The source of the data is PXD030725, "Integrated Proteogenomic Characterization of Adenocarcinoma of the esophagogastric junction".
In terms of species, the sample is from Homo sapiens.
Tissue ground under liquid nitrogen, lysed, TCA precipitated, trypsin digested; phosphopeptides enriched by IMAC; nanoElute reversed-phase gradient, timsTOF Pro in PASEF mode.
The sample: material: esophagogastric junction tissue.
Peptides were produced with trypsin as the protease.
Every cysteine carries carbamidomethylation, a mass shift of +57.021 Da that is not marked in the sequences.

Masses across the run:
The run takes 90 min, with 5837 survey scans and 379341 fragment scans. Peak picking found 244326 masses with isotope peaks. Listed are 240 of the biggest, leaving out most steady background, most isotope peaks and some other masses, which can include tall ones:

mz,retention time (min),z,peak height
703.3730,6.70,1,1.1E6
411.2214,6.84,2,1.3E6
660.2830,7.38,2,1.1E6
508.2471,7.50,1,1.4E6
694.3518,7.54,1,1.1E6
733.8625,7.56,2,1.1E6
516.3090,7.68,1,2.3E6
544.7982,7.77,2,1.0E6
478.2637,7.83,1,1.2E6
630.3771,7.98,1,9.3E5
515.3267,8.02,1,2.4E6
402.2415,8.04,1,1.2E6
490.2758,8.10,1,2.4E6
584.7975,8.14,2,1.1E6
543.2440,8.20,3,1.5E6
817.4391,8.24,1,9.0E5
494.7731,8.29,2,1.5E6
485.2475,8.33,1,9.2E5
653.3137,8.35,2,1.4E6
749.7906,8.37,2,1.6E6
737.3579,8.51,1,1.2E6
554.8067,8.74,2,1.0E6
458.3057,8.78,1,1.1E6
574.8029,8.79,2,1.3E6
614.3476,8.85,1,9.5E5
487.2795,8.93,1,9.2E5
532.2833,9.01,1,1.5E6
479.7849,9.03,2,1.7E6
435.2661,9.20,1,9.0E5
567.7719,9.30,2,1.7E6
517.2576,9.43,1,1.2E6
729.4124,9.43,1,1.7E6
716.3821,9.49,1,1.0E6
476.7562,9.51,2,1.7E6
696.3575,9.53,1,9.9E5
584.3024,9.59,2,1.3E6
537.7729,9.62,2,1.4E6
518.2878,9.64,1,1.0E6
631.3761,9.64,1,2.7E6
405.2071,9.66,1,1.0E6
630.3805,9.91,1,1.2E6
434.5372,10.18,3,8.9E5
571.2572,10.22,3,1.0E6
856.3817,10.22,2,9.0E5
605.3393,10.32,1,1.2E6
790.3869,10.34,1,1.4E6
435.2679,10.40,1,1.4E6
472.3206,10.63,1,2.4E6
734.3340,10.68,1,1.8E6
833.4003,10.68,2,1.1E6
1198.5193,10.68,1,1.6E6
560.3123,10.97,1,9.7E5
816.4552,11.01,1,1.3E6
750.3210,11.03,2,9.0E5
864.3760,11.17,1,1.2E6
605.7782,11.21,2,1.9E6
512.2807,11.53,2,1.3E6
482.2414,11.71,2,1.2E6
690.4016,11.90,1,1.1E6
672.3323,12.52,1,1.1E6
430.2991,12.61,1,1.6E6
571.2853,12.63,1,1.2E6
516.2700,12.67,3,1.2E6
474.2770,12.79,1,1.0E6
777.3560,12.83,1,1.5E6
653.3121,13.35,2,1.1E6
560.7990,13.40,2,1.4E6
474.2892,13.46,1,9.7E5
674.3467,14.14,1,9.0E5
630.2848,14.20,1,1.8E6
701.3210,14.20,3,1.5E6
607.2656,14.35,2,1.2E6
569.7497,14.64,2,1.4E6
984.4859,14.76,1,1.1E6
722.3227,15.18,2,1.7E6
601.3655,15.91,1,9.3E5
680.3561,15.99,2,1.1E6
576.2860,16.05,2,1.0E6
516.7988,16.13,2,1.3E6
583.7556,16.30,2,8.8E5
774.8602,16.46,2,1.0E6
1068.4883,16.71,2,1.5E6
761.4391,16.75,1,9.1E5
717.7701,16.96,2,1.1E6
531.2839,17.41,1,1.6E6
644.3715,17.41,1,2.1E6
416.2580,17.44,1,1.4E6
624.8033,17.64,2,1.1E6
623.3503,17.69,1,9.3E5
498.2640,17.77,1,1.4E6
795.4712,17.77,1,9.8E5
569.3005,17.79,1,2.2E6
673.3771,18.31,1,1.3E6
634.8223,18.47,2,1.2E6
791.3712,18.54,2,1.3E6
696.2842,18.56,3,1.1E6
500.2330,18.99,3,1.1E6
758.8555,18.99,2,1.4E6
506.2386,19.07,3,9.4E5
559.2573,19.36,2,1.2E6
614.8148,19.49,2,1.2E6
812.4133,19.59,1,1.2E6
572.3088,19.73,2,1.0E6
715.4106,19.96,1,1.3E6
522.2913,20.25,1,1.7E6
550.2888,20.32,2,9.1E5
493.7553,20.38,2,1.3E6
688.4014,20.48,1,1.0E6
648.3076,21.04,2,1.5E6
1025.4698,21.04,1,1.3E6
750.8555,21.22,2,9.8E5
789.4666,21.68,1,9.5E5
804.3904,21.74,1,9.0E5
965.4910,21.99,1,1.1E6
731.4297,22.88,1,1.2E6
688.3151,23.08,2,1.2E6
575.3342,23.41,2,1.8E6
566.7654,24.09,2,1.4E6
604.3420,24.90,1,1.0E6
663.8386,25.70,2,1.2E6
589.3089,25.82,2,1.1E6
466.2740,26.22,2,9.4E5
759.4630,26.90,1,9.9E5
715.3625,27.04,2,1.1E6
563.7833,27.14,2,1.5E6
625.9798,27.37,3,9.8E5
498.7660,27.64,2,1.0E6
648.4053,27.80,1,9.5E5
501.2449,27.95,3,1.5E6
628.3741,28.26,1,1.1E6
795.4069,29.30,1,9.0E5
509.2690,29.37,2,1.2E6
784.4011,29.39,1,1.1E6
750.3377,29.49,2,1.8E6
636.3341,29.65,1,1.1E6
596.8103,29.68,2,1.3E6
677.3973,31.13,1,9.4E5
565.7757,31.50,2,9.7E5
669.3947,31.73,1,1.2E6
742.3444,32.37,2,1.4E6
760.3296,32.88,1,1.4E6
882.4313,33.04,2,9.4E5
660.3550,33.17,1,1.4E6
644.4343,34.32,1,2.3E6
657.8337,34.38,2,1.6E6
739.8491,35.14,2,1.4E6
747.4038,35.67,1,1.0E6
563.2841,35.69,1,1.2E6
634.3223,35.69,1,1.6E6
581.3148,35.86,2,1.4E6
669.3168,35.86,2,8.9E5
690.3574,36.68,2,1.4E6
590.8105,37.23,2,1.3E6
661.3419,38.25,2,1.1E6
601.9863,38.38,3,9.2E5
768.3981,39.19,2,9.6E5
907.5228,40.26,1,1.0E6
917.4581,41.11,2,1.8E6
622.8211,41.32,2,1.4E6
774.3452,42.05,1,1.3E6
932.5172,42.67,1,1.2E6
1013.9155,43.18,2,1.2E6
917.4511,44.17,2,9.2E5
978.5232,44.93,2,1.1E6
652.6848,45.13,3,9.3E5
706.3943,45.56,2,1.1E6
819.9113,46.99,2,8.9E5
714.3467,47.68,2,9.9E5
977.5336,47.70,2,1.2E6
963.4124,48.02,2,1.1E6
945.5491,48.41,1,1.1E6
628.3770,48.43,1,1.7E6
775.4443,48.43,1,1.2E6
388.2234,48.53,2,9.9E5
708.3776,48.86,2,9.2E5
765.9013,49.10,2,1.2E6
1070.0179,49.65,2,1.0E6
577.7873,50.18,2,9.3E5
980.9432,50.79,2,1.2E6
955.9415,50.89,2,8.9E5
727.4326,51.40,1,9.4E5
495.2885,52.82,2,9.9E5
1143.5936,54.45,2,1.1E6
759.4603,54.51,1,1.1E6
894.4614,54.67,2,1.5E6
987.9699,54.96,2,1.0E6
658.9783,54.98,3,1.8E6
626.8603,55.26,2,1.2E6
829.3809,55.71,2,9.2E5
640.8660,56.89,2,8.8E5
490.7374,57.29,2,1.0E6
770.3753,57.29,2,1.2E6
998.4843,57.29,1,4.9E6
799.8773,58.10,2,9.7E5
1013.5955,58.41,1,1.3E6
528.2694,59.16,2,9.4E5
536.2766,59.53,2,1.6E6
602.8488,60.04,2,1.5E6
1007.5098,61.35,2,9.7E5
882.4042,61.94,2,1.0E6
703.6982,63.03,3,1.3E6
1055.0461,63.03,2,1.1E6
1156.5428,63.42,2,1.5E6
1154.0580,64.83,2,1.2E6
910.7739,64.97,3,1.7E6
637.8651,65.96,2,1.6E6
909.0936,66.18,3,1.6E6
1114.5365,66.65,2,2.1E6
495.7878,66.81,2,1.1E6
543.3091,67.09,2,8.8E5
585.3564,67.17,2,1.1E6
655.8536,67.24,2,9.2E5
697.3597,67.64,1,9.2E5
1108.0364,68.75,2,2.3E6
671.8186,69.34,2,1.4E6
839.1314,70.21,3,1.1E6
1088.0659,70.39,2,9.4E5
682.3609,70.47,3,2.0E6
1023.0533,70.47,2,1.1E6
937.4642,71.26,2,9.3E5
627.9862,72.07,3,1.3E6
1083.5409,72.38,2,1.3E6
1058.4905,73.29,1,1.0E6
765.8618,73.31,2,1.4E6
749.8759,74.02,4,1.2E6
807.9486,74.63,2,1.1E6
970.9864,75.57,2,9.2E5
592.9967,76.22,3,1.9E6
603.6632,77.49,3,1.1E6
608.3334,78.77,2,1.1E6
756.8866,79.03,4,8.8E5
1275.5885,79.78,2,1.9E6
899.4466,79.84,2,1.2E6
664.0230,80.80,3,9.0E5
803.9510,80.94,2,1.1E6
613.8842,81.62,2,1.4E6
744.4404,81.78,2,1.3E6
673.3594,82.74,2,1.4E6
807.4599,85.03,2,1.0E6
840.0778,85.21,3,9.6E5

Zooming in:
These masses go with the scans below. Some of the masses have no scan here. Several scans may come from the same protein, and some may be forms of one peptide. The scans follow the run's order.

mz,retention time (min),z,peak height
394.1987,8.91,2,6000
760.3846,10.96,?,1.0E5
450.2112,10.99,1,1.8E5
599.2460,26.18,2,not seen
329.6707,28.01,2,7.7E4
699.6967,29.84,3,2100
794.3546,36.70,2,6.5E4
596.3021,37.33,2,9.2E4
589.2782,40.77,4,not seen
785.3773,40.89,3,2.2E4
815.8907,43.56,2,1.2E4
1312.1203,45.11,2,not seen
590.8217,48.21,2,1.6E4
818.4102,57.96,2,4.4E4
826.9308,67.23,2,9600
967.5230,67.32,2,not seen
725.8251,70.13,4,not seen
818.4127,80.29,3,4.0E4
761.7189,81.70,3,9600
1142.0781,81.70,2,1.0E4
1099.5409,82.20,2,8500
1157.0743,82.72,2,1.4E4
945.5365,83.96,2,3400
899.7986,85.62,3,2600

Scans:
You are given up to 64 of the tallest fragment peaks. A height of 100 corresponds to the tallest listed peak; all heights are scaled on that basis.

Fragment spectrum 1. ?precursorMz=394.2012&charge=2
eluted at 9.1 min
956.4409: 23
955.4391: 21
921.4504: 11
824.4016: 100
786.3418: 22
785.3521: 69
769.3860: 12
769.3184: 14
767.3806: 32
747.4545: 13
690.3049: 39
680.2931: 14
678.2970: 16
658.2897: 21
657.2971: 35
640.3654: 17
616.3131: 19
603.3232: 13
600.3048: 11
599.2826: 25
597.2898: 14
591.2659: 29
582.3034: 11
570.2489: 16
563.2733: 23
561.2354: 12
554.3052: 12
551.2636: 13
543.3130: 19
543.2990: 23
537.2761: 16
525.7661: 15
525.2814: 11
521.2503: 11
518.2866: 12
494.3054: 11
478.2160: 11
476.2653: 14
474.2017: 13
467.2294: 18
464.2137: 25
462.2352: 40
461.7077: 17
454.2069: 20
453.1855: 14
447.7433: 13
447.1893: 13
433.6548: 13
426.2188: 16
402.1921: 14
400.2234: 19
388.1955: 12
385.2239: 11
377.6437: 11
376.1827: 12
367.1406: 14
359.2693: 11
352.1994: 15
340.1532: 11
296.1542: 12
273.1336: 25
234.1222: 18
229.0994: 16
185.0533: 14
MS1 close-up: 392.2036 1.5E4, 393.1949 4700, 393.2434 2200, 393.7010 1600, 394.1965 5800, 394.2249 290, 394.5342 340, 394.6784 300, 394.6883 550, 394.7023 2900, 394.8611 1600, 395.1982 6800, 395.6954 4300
Call: no peptide assigned
Seems to contain ions of: KPMGPAHWEK (3+), giving y3 462.2352, b6 582.3034, y6 767.3806, y7 824.4016, y8 955.4391

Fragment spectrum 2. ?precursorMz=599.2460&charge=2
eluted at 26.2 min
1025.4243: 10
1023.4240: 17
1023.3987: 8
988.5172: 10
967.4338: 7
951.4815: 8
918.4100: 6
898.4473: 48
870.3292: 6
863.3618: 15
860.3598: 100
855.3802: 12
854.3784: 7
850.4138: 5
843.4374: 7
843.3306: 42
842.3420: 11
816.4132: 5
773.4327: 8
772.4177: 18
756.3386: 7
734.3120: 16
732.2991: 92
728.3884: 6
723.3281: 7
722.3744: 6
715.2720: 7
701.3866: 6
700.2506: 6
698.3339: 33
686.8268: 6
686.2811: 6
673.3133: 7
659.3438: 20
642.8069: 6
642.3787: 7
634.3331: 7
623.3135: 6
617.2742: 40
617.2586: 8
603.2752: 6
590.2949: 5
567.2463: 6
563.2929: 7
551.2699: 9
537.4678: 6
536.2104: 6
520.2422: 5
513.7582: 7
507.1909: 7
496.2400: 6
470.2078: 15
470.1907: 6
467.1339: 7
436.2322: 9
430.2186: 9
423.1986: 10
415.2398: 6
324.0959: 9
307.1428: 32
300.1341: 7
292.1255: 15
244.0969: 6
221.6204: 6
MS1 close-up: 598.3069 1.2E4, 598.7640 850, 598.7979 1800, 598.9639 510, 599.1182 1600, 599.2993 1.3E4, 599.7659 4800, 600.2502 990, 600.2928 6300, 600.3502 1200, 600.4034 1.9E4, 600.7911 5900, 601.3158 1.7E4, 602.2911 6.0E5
Call: SSYQDFYCK
Confidence in the match: 0.99
Close rivals: nothing close
Source protein: 1-acyl-sn-glycerol-3-phosphate acyltransferase alpha (AGPAT1, Q99943)
Marked peaks: {"y2": 307.1428, "y3": 470.2078, "y4": 617.2742, "y5-17": 715.2720, "y5": 732.2991, "y6-18": 842.3420, "y6-17": 843.3306, "y6": 860.3598, "y7": 1023.4240}

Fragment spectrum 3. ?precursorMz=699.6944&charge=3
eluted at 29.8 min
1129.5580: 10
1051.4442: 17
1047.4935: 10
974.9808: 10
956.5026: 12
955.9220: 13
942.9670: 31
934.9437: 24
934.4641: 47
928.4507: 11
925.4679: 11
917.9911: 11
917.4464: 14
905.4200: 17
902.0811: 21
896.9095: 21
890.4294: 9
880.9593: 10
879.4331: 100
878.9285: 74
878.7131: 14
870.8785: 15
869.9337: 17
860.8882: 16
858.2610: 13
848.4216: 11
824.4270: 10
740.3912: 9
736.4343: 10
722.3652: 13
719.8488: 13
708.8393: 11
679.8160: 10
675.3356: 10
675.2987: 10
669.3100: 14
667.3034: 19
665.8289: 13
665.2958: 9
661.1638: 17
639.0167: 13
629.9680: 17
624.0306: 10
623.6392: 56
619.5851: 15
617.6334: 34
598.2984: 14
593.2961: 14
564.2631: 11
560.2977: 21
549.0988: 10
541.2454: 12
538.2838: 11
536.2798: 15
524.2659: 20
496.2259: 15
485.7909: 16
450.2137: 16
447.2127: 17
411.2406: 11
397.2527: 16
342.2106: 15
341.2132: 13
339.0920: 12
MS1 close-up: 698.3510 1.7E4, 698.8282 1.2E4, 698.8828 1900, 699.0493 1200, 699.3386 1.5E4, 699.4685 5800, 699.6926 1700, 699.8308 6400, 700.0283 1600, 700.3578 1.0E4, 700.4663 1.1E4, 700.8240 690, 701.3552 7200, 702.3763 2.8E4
Call: LVQPSELHPMACTHVLHK
Confidence in the match: 0.90
Close rivals: nothing close
Source protein: RING finger protein 214 (RNF214, Q8ND24)
Marked peaks: {"b3": 341.2132, "y3": 397.2527, "b11-18^2+": 593.2961, "y11^2+": 665.8289, "y12^2+": 722.3652, "y15-18^2+": 869.9337, "y15^2+": 878.9285, "y15^2+ 13C": 879.4331, "y16-17^2+": 934.4641, "y16^2+": 942.9670}

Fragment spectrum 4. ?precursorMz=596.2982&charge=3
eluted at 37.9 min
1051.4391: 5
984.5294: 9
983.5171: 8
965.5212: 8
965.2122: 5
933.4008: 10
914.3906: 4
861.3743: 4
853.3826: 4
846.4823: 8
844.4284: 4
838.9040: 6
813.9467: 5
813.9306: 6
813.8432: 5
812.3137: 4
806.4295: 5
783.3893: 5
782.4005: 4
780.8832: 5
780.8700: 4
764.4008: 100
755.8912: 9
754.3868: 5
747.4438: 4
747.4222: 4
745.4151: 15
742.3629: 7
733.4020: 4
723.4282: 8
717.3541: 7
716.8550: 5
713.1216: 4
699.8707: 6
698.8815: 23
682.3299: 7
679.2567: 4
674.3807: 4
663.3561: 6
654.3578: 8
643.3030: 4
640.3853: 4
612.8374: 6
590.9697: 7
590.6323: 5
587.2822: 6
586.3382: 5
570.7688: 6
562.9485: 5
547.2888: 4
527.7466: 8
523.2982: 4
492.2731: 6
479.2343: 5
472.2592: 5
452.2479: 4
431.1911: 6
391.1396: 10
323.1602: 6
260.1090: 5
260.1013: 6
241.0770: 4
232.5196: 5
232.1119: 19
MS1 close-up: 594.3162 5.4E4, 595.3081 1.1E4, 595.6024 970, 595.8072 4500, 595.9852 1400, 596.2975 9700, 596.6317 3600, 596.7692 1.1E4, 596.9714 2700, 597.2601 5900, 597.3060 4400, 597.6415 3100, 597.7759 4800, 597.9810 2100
Call: CVMATLQHTAEEIKR
Confidence in the match: 0.99
Close rivals: nothing close
Source protein: Exocyst complex component 2 (EXOC2, Q96KP1)
Marked peaks: {"a2": 232.1119, "b2": 260.1090, "b3": 391.1396, "y8^2+": 492.2731, "y9-18^2+": 547.2888, "precursor-17^3+": 590.6323, "precursor-17^3+ 13C": 590.9697, "y10^2+": 612.8374, "y11-18^2+": 654.3578, "y11^2+": 663.3561, "y5": 674.3807, "y12^2+": 698.8815, "y6": 745.4151, "y13-17^2+": 755.8912, "y13^2+": 764.4008, "y14^2+": 813.9306, "y7": 846.4823, "y8-18": 965.5212, "y8": 983.5171}

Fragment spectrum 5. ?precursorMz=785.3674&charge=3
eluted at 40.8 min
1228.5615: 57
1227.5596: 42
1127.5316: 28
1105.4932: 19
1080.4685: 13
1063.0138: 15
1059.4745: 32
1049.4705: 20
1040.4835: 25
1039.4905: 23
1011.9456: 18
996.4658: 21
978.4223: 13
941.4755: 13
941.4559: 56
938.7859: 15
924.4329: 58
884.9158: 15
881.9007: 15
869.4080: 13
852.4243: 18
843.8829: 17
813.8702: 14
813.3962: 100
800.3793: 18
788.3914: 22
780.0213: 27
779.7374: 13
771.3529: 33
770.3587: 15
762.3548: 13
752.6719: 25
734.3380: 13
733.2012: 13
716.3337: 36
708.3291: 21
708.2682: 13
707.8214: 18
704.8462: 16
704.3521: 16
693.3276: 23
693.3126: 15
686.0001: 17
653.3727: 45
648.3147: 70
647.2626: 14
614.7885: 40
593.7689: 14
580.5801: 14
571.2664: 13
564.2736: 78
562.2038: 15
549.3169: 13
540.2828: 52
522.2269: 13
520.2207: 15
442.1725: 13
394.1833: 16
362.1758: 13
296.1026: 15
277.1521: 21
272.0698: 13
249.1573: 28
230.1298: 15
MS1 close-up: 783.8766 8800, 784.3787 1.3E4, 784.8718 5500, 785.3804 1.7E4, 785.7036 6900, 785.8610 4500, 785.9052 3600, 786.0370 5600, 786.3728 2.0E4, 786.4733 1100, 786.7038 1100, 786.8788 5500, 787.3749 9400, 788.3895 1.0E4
Call: YLSDLHASGDPAWQCIGAQHK
Confidence in the match: 0.99
Close rivals: nothing close
Source protein: Exocyst complex component 2 (EXOC2, Q96KP1)
Marked peaks: {"a2": 249.1573, "b2": 277.1521, "internal GAQH": 394.1833, "y5": 540.2828, "y9^2+": 564.2736, "y11^2+": 648.3147, "y6": 653.3727, "y19^3+": 693.3126, "y13^2+": 734.3380, "b14-18^2+": 762.3548, "b14^2+": 771.3529, "b7": 800.3793, "y7": 813.3962, "b8-18": 869.4080, "y16^2+": 881.9007, "y8-17": 924.4329, "y8": 941.4559, "y19^2+": 1039.4905, "b10": 1059.4745, "y9": 1127.5316, "b12": 1227.5596, "b12 13C": 1228.5615}

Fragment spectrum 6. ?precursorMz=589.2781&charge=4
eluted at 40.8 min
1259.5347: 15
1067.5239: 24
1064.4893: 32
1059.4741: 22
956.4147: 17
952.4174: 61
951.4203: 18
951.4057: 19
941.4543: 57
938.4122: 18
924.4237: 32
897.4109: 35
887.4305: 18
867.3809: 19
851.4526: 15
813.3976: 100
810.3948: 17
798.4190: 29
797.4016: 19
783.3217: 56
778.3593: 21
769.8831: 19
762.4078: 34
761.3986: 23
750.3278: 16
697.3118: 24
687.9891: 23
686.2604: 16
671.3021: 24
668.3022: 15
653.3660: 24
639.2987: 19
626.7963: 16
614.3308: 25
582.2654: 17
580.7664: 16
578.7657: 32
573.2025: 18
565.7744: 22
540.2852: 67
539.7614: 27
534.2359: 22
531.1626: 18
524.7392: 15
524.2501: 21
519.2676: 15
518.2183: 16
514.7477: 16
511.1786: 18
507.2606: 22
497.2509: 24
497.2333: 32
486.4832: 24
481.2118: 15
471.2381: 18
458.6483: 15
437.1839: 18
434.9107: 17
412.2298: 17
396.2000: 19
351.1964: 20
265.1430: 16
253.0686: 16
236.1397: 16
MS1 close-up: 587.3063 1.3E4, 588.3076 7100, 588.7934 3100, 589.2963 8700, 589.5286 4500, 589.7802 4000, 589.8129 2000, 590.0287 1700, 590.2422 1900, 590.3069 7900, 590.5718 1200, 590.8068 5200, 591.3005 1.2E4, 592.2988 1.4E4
Same neutral mass as scan 5, in a different charge state and at about the same time. Shared peaks include that scan's b10, y5, y6, y7 and y8.
Call: YLSDLHASGDPAWQCIGAQHK
Confidence in the match: 0.90
Close rivals: nothing close
Source protein: Exocyst complex component 2 (EXOC2, Q96KP1)
Marked peaks: {"y3": 412.2298, "y8^2+": 471.2381, "y5": 540.2852, "b11^2+": 578.7657, "y6": 653.3660, "y12-17^2+": 697.3118, "y7": 813.3976, "b8": 887.4305, "y8-17": 924.4237, "y8": 941.4543, "b10": 1059.4741}

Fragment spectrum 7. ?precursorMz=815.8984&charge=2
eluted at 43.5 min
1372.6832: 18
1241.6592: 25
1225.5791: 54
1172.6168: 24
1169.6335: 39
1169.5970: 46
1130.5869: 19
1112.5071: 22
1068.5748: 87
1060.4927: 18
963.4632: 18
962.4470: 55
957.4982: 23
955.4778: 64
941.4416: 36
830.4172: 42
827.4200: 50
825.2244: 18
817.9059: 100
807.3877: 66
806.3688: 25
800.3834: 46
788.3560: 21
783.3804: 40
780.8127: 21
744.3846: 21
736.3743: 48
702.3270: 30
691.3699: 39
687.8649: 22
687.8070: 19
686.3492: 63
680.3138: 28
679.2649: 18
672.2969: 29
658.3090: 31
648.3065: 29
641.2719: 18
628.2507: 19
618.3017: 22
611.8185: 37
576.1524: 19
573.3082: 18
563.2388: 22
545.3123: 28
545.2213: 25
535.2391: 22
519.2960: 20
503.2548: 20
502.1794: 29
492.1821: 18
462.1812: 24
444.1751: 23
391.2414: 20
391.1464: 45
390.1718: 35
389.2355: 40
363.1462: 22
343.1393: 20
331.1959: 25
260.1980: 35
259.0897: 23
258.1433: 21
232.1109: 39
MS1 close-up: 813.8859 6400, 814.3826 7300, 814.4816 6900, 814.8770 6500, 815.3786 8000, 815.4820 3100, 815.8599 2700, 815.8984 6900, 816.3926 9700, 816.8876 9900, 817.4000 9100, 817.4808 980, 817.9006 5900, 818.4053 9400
Against scan 4, the neutral mass is about 156.09 Da lighter. Recurring here: scan 4's b3. Moved by the same mass, divided by the ion's charge: scan 4's y8 to 827.4200 (y7 here), y13^2+ to 686.3492 (y12^2+ here).
Call: CVMATLQHTAEEIK
Confidence in the match: 0.99
Close rivals: nothing close
Source protein: Exocyst complex component 2 (EXOC2, Q96KP1)
Marked peaks: {"a2": 232.1109, "y2": 260.1980, "a3": 363.1462, "y3": 389.2355, "b3": 391.1464, "b4-18": 444.1751, "b4": 462.1812, "a5": 535.2391, "b5-18": 545.2213, "b5": 563.2388, "y11-18^2+": 611.8185, "b6-18": 658.3090, "y12^2+": 686.3492, "precursor-17^2+": 807.3877, "y7": 827.4200, "b8": 941.4416, "y8": 955.4778, "y9": 1068.5748, "y10": 1169.6335}

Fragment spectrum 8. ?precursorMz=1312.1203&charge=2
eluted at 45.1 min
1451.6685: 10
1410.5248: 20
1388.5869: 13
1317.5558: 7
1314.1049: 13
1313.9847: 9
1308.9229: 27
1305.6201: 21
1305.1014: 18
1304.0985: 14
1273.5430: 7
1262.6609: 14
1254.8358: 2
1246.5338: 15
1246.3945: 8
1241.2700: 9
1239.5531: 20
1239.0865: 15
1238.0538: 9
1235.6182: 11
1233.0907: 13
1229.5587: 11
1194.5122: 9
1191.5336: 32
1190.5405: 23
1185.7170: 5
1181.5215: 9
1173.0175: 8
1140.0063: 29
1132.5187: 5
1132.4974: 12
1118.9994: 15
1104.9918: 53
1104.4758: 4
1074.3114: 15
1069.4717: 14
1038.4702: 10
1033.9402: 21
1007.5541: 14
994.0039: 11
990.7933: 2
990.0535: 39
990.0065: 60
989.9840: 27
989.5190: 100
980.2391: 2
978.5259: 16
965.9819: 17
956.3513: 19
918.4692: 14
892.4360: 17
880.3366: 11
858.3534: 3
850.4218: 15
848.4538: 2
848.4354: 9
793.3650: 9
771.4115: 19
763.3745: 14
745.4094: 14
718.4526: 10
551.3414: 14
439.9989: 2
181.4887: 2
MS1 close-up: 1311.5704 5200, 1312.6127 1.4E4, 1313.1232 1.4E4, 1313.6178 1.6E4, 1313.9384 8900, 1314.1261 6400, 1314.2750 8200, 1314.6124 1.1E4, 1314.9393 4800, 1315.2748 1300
Call: RFGMLDATDGPGTEDAALRMEVDR
Confidence in the match: 0.60
Close rivals: nothing close
Source protein: Myosin phosphatase Rho-interacting protein (MPRIP, Q6WCQ1), if the peptide is right
Marked peaks: {"b8": 892.4360, "y7": 918.4692, "y8": 989.5190}

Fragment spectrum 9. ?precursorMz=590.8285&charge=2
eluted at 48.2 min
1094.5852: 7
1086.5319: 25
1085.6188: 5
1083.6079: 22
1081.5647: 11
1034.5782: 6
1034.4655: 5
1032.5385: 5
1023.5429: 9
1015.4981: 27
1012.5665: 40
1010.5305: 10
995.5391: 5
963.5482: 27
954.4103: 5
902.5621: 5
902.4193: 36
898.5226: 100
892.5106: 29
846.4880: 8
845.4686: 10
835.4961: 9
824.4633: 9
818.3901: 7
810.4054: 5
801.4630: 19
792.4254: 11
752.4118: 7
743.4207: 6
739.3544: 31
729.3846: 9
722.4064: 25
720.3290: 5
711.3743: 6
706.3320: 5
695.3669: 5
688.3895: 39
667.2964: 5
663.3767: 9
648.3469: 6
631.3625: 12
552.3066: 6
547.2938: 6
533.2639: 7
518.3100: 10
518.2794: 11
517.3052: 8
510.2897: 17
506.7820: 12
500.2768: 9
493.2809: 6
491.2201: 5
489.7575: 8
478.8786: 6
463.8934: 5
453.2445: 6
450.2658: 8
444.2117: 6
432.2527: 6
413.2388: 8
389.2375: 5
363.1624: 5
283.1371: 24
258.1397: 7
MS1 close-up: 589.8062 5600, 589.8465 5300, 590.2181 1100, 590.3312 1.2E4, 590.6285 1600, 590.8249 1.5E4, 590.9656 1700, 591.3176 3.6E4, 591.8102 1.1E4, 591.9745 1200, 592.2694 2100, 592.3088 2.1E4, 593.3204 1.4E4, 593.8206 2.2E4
Call: PANPLGIEIEK
Confidence in the match: 0.99
Close rivals: nothing close
Source protein: Exocyst complex component 2 (EXOC2, Q96KP1)
Marked peaks: {"y2-18": 258.1397, "b3": 283.1371, "b4-17": 363.1624, "y3": 389.2375, "internal LGIE": 413.2388, "b5": 493.2809, "y4-18": 500.2768, "y9^2+": 506.7820, "internal PLGIE": 510.2897, "y4": 518.2794, "b6-17": 533.2639, "y5": 631.3625, "b7": 663.3767, "y6": 688.3895, "b8": 792.4254, "y7": 801.4630, "y8": 898.5226, "y9-17": 995.5391, "y9": 1012.5665, "y10": 1083.6079}

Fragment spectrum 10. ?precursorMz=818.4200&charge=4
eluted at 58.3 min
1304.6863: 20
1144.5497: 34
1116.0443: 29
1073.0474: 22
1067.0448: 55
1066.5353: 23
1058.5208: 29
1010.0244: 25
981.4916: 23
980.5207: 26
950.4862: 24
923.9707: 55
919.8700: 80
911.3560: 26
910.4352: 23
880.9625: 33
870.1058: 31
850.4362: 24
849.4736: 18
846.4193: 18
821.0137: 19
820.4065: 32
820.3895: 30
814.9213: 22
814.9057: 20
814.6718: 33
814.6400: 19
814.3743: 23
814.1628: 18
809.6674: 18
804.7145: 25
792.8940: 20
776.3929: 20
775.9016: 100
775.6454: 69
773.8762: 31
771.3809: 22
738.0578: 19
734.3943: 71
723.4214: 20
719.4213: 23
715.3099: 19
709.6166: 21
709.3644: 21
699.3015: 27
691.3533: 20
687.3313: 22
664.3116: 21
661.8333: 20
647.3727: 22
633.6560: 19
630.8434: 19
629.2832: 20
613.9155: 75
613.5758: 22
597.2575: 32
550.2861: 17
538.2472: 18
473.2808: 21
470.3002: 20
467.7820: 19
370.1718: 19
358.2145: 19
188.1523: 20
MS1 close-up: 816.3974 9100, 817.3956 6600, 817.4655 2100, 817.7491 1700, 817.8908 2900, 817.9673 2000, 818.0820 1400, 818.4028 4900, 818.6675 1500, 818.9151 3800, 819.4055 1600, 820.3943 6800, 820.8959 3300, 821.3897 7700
Call: GNPGLHSPMLDLDNDTRPSVLGHLSQTASLK
Confidence in the match: 0.60
Close rivals: nothing close
Source protein: Exocyst complex component 2 (EXOC2, Q96KP1), if the peptide is right
Marked peaks: {"y6": 647.3727, "y7": 734.3943, "y29^4+": 775.6454, "y29^4+ 13C": 775.9016, "precursor-17^4+": 814.1628, "b24^3+": 846.4193, "y24^3+": 870.1058, "y24^2+": 1304.6863}

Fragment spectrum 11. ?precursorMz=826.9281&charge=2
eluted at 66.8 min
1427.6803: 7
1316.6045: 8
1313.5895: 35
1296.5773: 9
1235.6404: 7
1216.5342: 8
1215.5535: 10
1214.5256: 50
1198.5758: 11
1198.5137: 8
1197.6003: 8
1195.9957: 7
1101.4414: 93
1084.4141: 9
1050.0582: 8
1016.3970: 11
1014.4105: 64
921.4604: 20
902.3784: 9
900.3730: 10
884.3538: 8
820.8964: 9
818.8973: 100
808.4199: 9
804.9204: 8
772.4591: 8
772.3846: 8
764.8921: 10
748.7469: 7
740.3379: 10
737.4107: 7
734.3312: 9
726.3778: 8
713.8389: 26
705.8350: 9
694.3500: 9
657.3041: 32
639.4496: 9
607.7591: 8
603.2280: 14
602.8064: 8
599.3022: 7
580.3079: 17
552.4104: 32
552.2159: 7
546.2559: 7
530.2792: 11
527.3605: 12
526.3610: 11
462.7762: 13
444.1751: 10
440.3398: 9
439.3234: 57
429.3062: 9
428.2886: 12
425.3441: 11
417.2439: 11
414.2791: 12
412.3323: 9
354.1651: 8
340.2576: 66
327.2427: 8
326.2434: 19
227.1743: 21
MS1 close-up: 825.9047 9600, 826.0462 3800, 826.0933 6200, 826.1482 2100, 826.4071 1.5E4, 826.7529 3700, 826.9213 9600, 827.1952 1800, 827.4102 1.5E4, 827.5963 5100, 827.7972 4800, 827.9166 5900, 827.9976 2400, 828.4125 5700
Call: LLIVLSNCCYLER
Confidence in the match: 0.99
Close rivals: nothing close
Source protein: Exocyst complex component 2 (EXOC2, Q96KP1)
Marked peaks: {"b2": 227.1743, "internal LIV": 326.2434, "b3": 340.2576, "y3": 417.2439, "b4": 439.3234, "b5": 552.4104, "y4": 580.3079, "y9^2+": 607.7591, "b6": 639.4496, "y10^2+": 657.3041, "y11^2+": 713.8389, "y5": 740.3379, "y6": 900.3730, "y7": 1014.4105, "y8-17": 1084.4141, "y8": 1101.4414, "y9": 1214.5256, "y10-17": 1296.5773, "y10": 1313.5895}

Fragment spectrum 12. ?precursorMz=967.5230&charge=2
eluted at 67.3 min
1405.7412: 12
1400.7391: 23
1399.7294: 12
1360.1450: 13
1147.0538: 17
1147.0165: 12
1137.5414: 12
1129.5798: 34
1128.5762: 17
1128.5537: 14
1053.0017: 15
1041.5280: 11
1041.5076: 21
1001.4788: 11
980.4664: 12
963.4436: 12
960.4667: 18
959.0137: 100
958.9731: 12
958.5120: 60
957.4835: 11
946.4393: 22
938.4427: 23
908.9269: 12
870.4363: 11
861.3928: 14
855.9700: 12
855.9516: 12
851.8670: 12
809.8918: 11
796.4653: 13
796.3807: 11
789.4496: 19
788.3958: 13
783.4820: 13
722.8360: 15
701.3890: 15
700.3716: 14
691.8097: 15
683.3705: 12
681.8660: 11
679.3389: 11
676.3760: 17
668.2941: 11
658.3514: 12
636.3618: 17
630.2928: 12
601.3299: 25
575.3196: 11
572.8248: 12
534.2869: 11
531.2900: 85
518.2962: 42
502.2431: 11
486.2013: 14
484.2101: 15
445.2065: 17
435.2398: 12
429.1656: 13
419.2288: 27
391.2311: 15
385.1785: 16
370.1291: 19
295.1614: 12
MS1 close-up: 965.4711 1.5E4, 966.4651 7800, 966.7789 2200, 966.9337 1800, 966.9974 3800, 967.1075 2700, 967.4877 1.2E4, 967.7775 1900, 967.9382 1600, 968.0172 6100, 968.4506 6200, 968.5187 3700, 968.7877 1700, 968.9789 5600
Call: QPPLVTGISPNEGIPWTK
Confidence in the match: 0.90
Close rivals: nothing close
Source protein: Exocyst complex component 2 (EXOC2, Q96KP1)
Marked peaks: {"b4-17": 419.2288, "b5-17": 518.2962, "y4": 531.2900, "b6": 636.3618, "b7-17": 676.3760, "y13^2+": 700.3716, "y6": 701.3890, "b8-17": 789.4496, "precursor-18^2+": 958.5120, "precursor-17^2+": 959.0137, "y9": 1041.5280, "y10": 1128.5762, "y13": 1399.7294}

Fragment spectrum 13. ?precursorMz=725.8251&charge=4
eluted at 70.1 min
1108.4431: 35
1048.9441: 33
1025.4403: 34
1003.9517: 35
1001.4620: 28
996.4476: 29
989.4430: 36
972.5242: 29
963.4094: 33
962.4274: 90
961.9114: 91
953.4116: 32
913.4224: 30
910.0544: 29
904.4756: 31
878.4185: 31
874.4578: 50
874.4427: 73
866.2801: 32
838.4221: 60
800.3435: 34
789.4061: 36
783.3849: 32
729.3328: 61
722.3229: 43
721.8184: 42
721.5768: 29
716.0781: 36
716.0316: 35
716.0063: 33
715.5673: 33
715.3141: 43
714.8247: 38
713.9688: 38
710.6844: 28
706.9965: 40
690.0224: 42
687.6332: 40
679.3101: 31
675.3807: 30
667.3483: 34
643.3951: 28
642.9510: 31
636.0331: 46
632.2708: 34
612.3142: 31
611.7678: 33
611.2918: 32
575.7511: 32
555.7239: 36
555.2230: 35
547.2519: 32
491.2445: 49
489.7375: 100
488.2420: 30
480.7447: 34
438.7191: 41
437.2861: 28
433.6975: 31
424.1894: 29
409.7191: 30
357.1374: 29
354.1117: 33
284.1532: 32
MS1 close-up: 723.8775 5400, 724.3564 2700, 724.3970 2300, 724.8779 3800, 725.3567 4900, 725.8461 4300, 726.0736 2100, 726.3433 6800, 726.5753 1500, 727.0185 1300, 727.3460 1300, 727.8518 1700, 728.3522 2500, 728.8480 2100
Call: unassigned

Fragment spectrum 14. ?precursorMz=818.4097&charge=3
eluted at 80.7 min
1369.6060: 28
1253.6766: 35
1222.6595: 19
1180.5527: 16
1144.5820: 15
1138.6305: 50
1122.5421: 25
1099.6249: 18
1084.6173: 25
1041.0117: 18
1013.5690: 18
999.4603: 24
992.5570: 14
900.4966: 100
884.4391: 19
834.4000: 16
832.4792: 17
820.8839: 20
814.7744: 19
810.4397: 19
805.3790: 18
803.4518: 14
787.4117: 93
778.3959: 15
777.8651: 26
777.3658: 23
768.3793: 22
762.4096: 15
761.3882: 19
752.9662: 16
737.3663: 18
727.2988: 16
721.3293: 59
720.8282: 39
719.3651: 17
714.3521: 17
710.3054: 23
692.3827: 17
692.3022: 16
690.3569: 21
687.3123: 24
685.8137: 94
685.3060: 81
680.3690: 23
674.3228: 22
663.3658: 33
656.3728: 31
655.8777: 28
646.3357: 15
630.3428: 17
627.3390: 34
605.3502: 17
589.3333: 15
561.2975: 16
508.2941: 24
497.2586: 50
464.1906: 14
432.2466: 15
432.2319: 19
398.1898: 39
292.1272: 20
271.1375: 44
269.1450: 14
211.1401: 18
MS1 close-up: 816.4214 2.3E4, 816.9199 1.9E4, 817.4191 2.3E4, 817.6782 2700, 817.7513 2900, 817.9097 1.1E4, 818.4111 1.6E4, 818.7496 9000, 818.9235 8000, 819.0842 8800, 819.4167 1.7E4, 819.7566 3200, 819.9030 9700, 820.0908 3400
Call: PIYGGWLLLAPDGTDFDNPVHR
Confidence in the match: 0.90
Close rivals: nothing close
Source protein: Myosin phosphatase Rho-interacting protein (MPRIP, Q6WCQ1)
Marked peaks: {"b2": 211.1401, "internal YGGW": 464.1906, "y4": 508.2941, "a6": 646.3357, "b6": 674.3228, "y12^2+": 685.3060, "y12^2+ 13C": 685.8137, "y6-18": 719.3651, "y13^2+": 720.8282, "y13^2+ 13C": 721.3293, "y6": 737.3663, "y14^2+": 777.3658, "y14^2+ 13C": 777.8651, "b7": 787.4117, "y7": 884.4391, "b8": 900.4966, "y8": 999.4603, "b9": 1013.5690, "b10": 1084.6173, "y12": 1369.6060}

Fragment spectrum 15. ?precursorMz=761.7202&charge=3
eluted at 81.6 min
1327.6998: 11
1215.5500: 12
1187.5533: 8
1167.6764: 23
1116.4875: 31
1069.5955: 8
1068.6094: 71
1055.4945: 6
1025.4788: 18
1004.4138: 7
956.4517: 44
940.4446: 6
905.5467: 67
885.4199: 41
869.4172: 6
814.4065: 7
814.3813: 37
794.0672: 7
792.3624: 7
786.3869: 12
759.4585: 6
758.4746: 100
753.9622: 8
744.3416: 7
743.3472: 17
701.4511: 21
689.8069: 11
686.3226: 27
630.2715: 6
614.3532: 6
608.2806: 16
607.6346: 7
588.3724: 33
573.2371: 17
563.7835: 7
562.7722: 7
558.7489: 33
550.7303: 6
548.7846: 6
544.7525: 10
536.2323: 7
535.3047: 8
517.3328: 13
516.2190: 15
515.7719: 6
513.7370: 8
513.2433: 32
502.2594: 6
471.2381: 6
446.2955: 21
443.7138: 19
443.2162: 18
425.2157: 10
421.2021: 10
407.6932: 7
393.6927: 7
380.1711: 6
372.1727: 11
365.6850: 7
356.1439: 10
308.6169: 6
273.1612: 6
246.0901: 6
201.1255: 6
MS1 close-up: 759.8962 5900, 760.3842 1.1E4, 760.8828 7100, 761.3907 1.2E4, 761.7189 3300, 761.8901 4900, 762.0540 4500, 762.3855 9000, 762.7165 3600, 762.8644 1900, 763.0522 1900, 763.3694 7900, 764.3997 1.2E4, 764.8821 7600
Call: THNYGIGAAACVYFGIAASLVK
Confidence in the match: 0.99
Close rivals: nothing close
Source protein: NADH dehydrogenase [ubiquinone] 1 alpha subcomplex subunit 11 (NDUFA11, Q86Y39)
Marked peaks: {"b7^2+": 372.1727, "b8^2+": 407.6932, "b9^2+": 443.2162, "b9^2+ 13C": 443.7138, "y4": 446.2955, "b4": 516.2190, "y5": 517.3328, "b11^2+": 558.7489, "b5": 573.2371, "y6": 588.3724, "b12^2+": 608.2806, "b6": 686.3226, "b13^2+": 689.8069, "y7": 701.4511, "b7": 743.3472, "y8": 758.4746, "a8": 786.3869, "b8": 814.3813, "b9": 885.4199, "y9": 905.5467, "b10": 956.4517, "y10": 1068.6094, "b11": 1116.4875, "y11": 1167.6764, "a12": 1187.5533, "b12": 1215.5500, "y12": 1327.6998}

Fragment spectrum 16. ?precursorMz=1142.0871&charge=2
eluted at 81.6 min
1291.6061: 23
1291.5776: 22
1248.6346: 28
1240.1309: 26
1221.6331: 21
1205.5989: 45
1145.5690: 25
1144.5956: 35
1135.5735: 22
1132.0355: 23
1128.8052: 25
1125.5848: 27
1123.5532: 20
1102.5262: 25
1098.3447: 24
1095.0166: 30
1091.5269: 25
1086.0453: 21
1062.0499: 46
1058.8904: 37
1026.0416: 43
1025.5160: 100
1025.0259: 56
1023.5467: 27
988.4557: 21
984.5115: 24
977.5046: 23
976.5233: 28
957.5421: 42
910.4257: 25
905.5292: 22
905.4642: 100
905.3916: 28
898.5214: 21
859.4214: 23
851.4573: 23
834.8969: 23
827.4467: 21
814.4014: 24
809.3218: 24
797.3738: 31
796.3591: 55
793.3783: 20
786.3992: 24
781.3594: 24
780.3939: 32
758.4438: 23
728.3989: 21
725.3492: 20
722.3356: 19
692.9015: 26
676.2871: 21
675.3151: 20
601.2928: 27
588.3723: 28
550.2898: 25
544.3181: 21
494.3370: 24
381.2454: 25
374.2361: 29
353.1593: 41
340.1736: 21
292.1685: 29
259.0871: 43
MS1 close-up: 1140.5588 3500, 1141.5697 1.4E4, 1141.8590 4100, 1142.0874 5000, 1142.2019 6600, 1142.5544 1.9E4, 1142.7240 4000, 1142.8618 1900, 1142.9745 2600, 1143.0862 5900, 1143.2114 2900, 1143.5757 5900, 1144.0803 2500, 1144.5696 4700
Call: THNYGIGAAACVYFGIAASLVK
Confidence in the match: 0.60
Close rivals: PPPPFGMMRGPPPPPRPPFGR selected as M+1 - 0.10
The evidence is split between these peptides.
Source protein: NADH dehydrogenase [ubiquinone] 1 alpha subcomplex subunit 11 (NDUFA11, Q86Y39), if the peptide is right
Marked peaks (top candidate): {"b3": 353.1593, "y6": 588.3723, "b7-18": 725.3492, "b8-18": 796.3591, "y9": 905.5292, "b18-18^2+": 910.4257}

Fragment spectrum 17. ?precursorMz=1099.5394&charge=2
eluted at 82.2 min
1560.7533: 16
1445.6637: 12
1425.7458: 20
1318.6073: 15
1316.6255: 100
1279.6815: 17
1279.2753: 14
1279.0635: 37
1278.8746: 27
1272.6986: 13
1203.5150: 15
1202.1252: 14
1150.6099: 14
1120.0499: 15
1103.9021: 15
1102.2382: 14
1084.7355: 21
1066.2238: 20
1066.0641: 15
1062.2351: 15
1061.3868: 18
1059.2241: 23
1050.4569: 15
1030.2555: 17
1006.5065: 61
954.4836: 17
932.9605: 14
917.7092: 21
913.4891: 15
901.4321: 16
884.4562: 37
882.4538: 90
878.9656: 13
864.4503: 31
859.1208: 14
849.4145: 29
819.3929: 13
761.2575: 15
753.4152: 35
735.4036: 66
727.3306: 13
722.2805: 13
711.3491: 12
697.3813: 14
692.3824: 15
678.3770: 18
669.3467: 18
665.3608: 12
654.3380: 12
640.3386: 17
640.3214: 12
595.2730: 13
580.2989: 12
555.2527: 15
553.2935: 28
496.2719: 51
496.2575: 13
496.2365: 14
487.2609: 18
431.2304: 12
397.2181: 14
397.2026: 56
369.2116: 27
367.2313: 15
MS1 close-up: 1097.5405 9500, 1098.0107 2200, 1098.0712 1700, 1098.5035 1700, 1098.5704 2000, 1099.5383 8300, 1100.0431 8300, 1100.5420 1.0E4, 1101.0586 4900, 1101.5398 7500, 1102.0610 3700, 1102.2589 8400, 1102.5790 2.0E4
Call: ADPIVGSLEPGIYAGYFDWK
Confidence in the match: 0.90
Close rivals: nothing close
Source protein: Exocyst complex component 2 (EXOC2, Q96KP1)
Marked peaks: {"internal PIVG": 367.2313, "a4": 369.2116, "b4": 397.2026, "b5": 496.2719, "b6": 553.2935, "y4": 595.2730, "b7": 640.3386, "b8-18": 735.4036, "b8": 753.4152, "b9-18": 864.4503, "b9": 882.4538, "y16^2+": 901.4321, "y18^2+": 1006.5065, "y11": 1316.6255, "y12": 1445.6637}

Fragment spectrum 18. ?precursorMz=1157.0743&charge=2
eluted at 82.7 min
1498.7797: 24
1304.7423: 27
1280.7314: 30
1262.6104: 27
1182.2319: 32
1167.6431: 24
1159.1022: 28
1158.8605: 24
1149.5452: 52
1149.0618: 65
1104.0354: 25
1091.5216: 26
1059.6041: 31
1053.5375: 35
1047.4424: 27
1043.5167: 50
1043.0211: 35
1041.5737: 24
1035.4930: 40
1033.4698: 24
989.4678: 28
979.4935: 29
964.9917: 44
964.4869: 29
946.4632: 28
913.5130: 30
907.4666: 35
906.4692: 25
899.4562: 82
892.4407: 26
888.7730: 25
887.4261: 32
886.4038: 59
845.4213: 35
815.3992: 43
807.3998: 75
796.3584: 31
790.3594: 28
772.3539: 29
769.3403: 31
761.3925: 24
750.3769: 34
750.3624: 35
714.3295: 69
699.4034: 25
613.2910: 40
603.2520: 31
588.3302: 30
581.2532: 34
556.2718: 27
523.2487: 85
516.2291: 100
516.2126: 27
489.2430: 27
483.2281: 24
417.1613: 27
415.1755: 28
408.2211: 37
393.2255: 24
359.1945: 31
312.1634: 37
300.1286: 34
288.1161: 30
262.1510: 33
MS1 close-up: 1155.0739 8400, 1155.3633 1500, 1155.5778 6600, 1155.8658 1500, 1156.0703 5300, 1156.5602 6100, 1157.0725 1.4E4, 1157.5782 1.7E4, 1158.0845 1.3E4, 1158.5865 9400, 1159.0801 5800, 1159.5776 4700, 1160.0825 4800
Call: VEGTEPTTAFNLFVGNLN[Deamidated]FNK
Confidence in the match: 0.90
Close rivals: nothing close
Source protein: Nucleolin (NCL, P19338)
Marked peaks: {"internal EGT": 288.1161, "y3": 408.2211, "internal EGTE": 417.1613, "b5": 516.2291, "y4": 523.2487, "b6": 613.2910, "b7": 714.3295, "y6": 750.3769, "y7-17": 790.3594, "y7": 807.3998, "b9": 886.4038, "y16^2+": 899.4562, "y8": 906.4692, "b10": 1033.4698, "y19^2+": 1043.0211, "y19^2+ 13C": 1043.5167, "y9": 1053.5375, "y13": 1498.7797}

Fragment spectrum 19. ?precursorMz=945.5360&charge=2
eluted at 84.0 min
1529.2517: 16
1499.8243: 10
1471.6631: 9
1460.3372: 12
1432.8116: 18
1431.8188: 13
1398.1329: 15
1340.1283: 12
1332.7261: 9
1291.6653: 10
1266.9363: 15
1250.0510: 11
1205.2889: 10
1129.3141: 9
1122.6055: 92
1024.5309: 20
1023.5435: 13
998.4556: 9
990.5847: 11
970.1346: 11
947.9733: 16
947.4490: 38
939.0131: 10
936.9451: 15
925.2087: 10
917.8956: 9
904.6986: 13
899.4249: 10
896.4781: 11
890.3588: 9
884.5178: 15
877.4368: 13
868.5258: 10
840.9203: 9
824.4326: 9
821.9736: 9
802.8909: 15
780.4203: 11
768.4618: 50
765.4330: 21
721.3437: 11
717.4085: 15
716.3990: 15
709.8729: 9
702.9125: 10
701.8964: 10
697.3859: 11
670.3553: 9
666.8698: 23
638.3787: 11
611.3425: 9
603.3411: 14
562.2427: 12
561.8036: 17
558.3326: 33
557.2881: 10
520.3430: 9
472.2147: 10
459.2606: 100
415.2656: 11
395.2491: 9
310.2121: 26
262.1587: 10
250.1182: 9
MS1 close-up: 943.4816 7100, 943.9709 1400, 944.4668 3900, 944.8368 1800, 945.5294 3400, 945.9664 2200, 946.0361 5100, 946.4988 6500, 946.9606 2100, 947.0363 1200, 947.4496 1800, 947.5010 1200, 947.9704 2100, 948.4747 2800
Call: GAFHLAVQAQVPIVPIVM
Confidence in the match: 0.75
Close rivals: nothing close
Source protein: 1-acyl-sn-glycerol-3-phosphate acyltransferase alpha (AGPAT1, Q99943), if the peptide is right
Marked peaks: {"internal VPI": 310.2121, "y4": 459.2606, "internal PIVPI": 520.3430, "y5": 558.3326, "b11^2+": 561.8036, "b13^2+": 666.8698, "b14^2+": 716.3990, "y7": 768.4618, "b8": 824.4326, "b10": 1023.5435, "b11": 1122.6055, "b13": 1332.7261, "b14": 1431.8188, "b14 13C": 1432.8116}

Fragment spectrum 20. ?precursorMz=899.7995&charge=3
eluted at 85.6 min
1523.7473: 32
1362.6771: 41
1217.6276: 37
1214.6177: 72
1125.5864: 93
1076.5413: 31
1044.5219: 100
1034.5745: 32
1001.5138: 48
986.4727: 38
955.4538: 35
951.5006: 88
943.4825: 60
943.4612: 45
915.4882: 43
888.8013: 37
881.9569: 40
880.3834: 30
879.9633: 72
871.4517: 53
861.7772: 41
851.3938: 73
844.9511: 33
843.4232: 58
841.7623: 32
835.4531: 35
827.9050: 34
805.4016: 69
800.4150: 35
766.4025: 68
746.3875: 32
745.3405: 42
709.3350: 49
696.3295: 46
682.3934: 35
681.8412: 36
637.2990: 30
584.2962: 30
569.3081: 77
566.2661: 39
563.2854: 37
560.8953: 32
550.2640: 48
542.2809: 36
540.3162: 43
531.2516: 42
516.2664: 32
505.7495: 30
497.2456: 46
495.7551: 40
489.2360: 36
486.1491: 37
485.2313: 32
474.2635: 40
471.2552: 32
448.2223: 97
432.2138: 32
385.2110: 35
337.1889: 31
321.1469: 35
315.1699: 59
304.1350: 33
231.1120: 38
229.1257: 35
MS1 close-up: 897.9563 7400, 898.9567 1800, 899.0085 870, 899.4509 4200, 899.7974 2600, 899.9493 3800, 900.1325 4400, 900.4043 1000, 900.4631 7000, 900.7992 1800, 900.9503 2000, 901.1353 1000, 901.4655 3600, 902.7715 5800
Call: VGQYTFTAAAVGAVFGLTTCISAHVR
Confidence in the match: 0.90
Close rivals: nothing close
Source protein: NADH dehydrogenase [ubiquinone] 1 alpha subcomplex subunit 11 (NDUFA11, Q86Y39)
Marked peaks: {"b4": 448.2223, "b5-18": 531.2516, "y5": 569.3081, "y6": 682.3934, "b6": 696.3295, "y14^2+": 766.4025, "y16-18^2+": 835.4531, "b8-17": 851.3938, "y17-17^2+": 871.4517, "y17^2+": 879.9633, "y18^2+": 915.4882, "y8": 943.4825, "y20^2+": 1001.5138, "y9": 1044.5219, "y22^2+": 1125.5864, "y11": 1214.6177, "b16-17": 1523.7473}

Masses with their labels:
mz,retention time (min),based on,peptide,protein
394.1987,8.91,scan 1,unassigned,-
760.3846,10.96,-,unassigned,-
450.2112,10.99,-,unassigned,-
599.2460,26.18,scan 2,SSYQDFYCK,AGPAT1
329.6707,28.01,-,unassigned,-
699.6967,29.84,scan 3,LVQPSELHPMACTHVLHK,RNF214
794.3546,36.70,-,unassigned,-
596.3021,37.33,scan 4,CVMATLQHTAEEIKR,EXOC2
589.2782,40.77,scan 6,YLSDLHASGDPAWQCIGAQHK,EXOC2
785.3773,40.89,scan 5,YLSDLHASGDPAWQCIGAQHK,EXOC2
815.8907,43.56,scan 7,CVMATLQHTAEEIK,EXOC2
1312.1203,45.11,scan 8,RFGMLDATDGPGTEDAALRMEVDR (uncertain),"MPRIP, if the peptide is right"
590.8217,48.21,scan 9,PANPLGIEIEK,EXOC2
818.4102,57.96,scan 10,GNPGLHSPMLDLDNDTRPSVLGHLSQTASLK (uncertain),"EXOC2, if the peptide is right"
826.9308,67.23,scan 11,LLIVLSNCCYLER,EXOC2
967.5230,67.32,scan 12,QPPLVTGISPNEGIPWTK,EXOC2
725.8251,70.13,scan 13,unassigned,-
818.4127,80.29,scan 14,PIYGGWLLLAPDGTDFDNPVHR,MPRIP
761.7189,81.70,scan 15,THNYGIGAAACVYFGIAASLVK,NDUFA11
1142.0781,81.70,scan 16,THNYGIGAAACVYFGIAASLVK (uncertain),"NDUFA11, if the peptide is right"
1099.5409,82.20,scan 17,ADPIVGSLEPGIYAGYFDWK,EXOC2
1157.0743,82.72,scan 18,VEGTEPTTAFNLFVGNLN[Deamidated]FNK,NCL
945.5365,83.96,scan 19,GAFHLAVQAQVPIVPIVM (uncertain),"AGPAT1, if the peptide is right"
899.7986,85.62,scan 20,VGQYTFTAAAVGAVFGLTTCISAHVR,NDUFA11

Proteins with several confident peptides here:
- Scans 4, 5, 6, 7, 9, 11, 12 and 17: 7 peptides of Exocyst complex component 2 (EXOC2, Q96KP1). These scans cover residues 6-23, 131-141, 359-379, 586-600, 711-723 and 768-787 of its 924 residues. Scan 10 may belong here too.
- Scans 15 and 20: 2 peptides of NADH dehydrogenase [ubiquinone] 1 alpha subcomplex subunit 11 (NDUFA11, Q86Y39). These scans cover residues 56-81 and 105-126 of its 141 residues. Scan 16 may belong here too.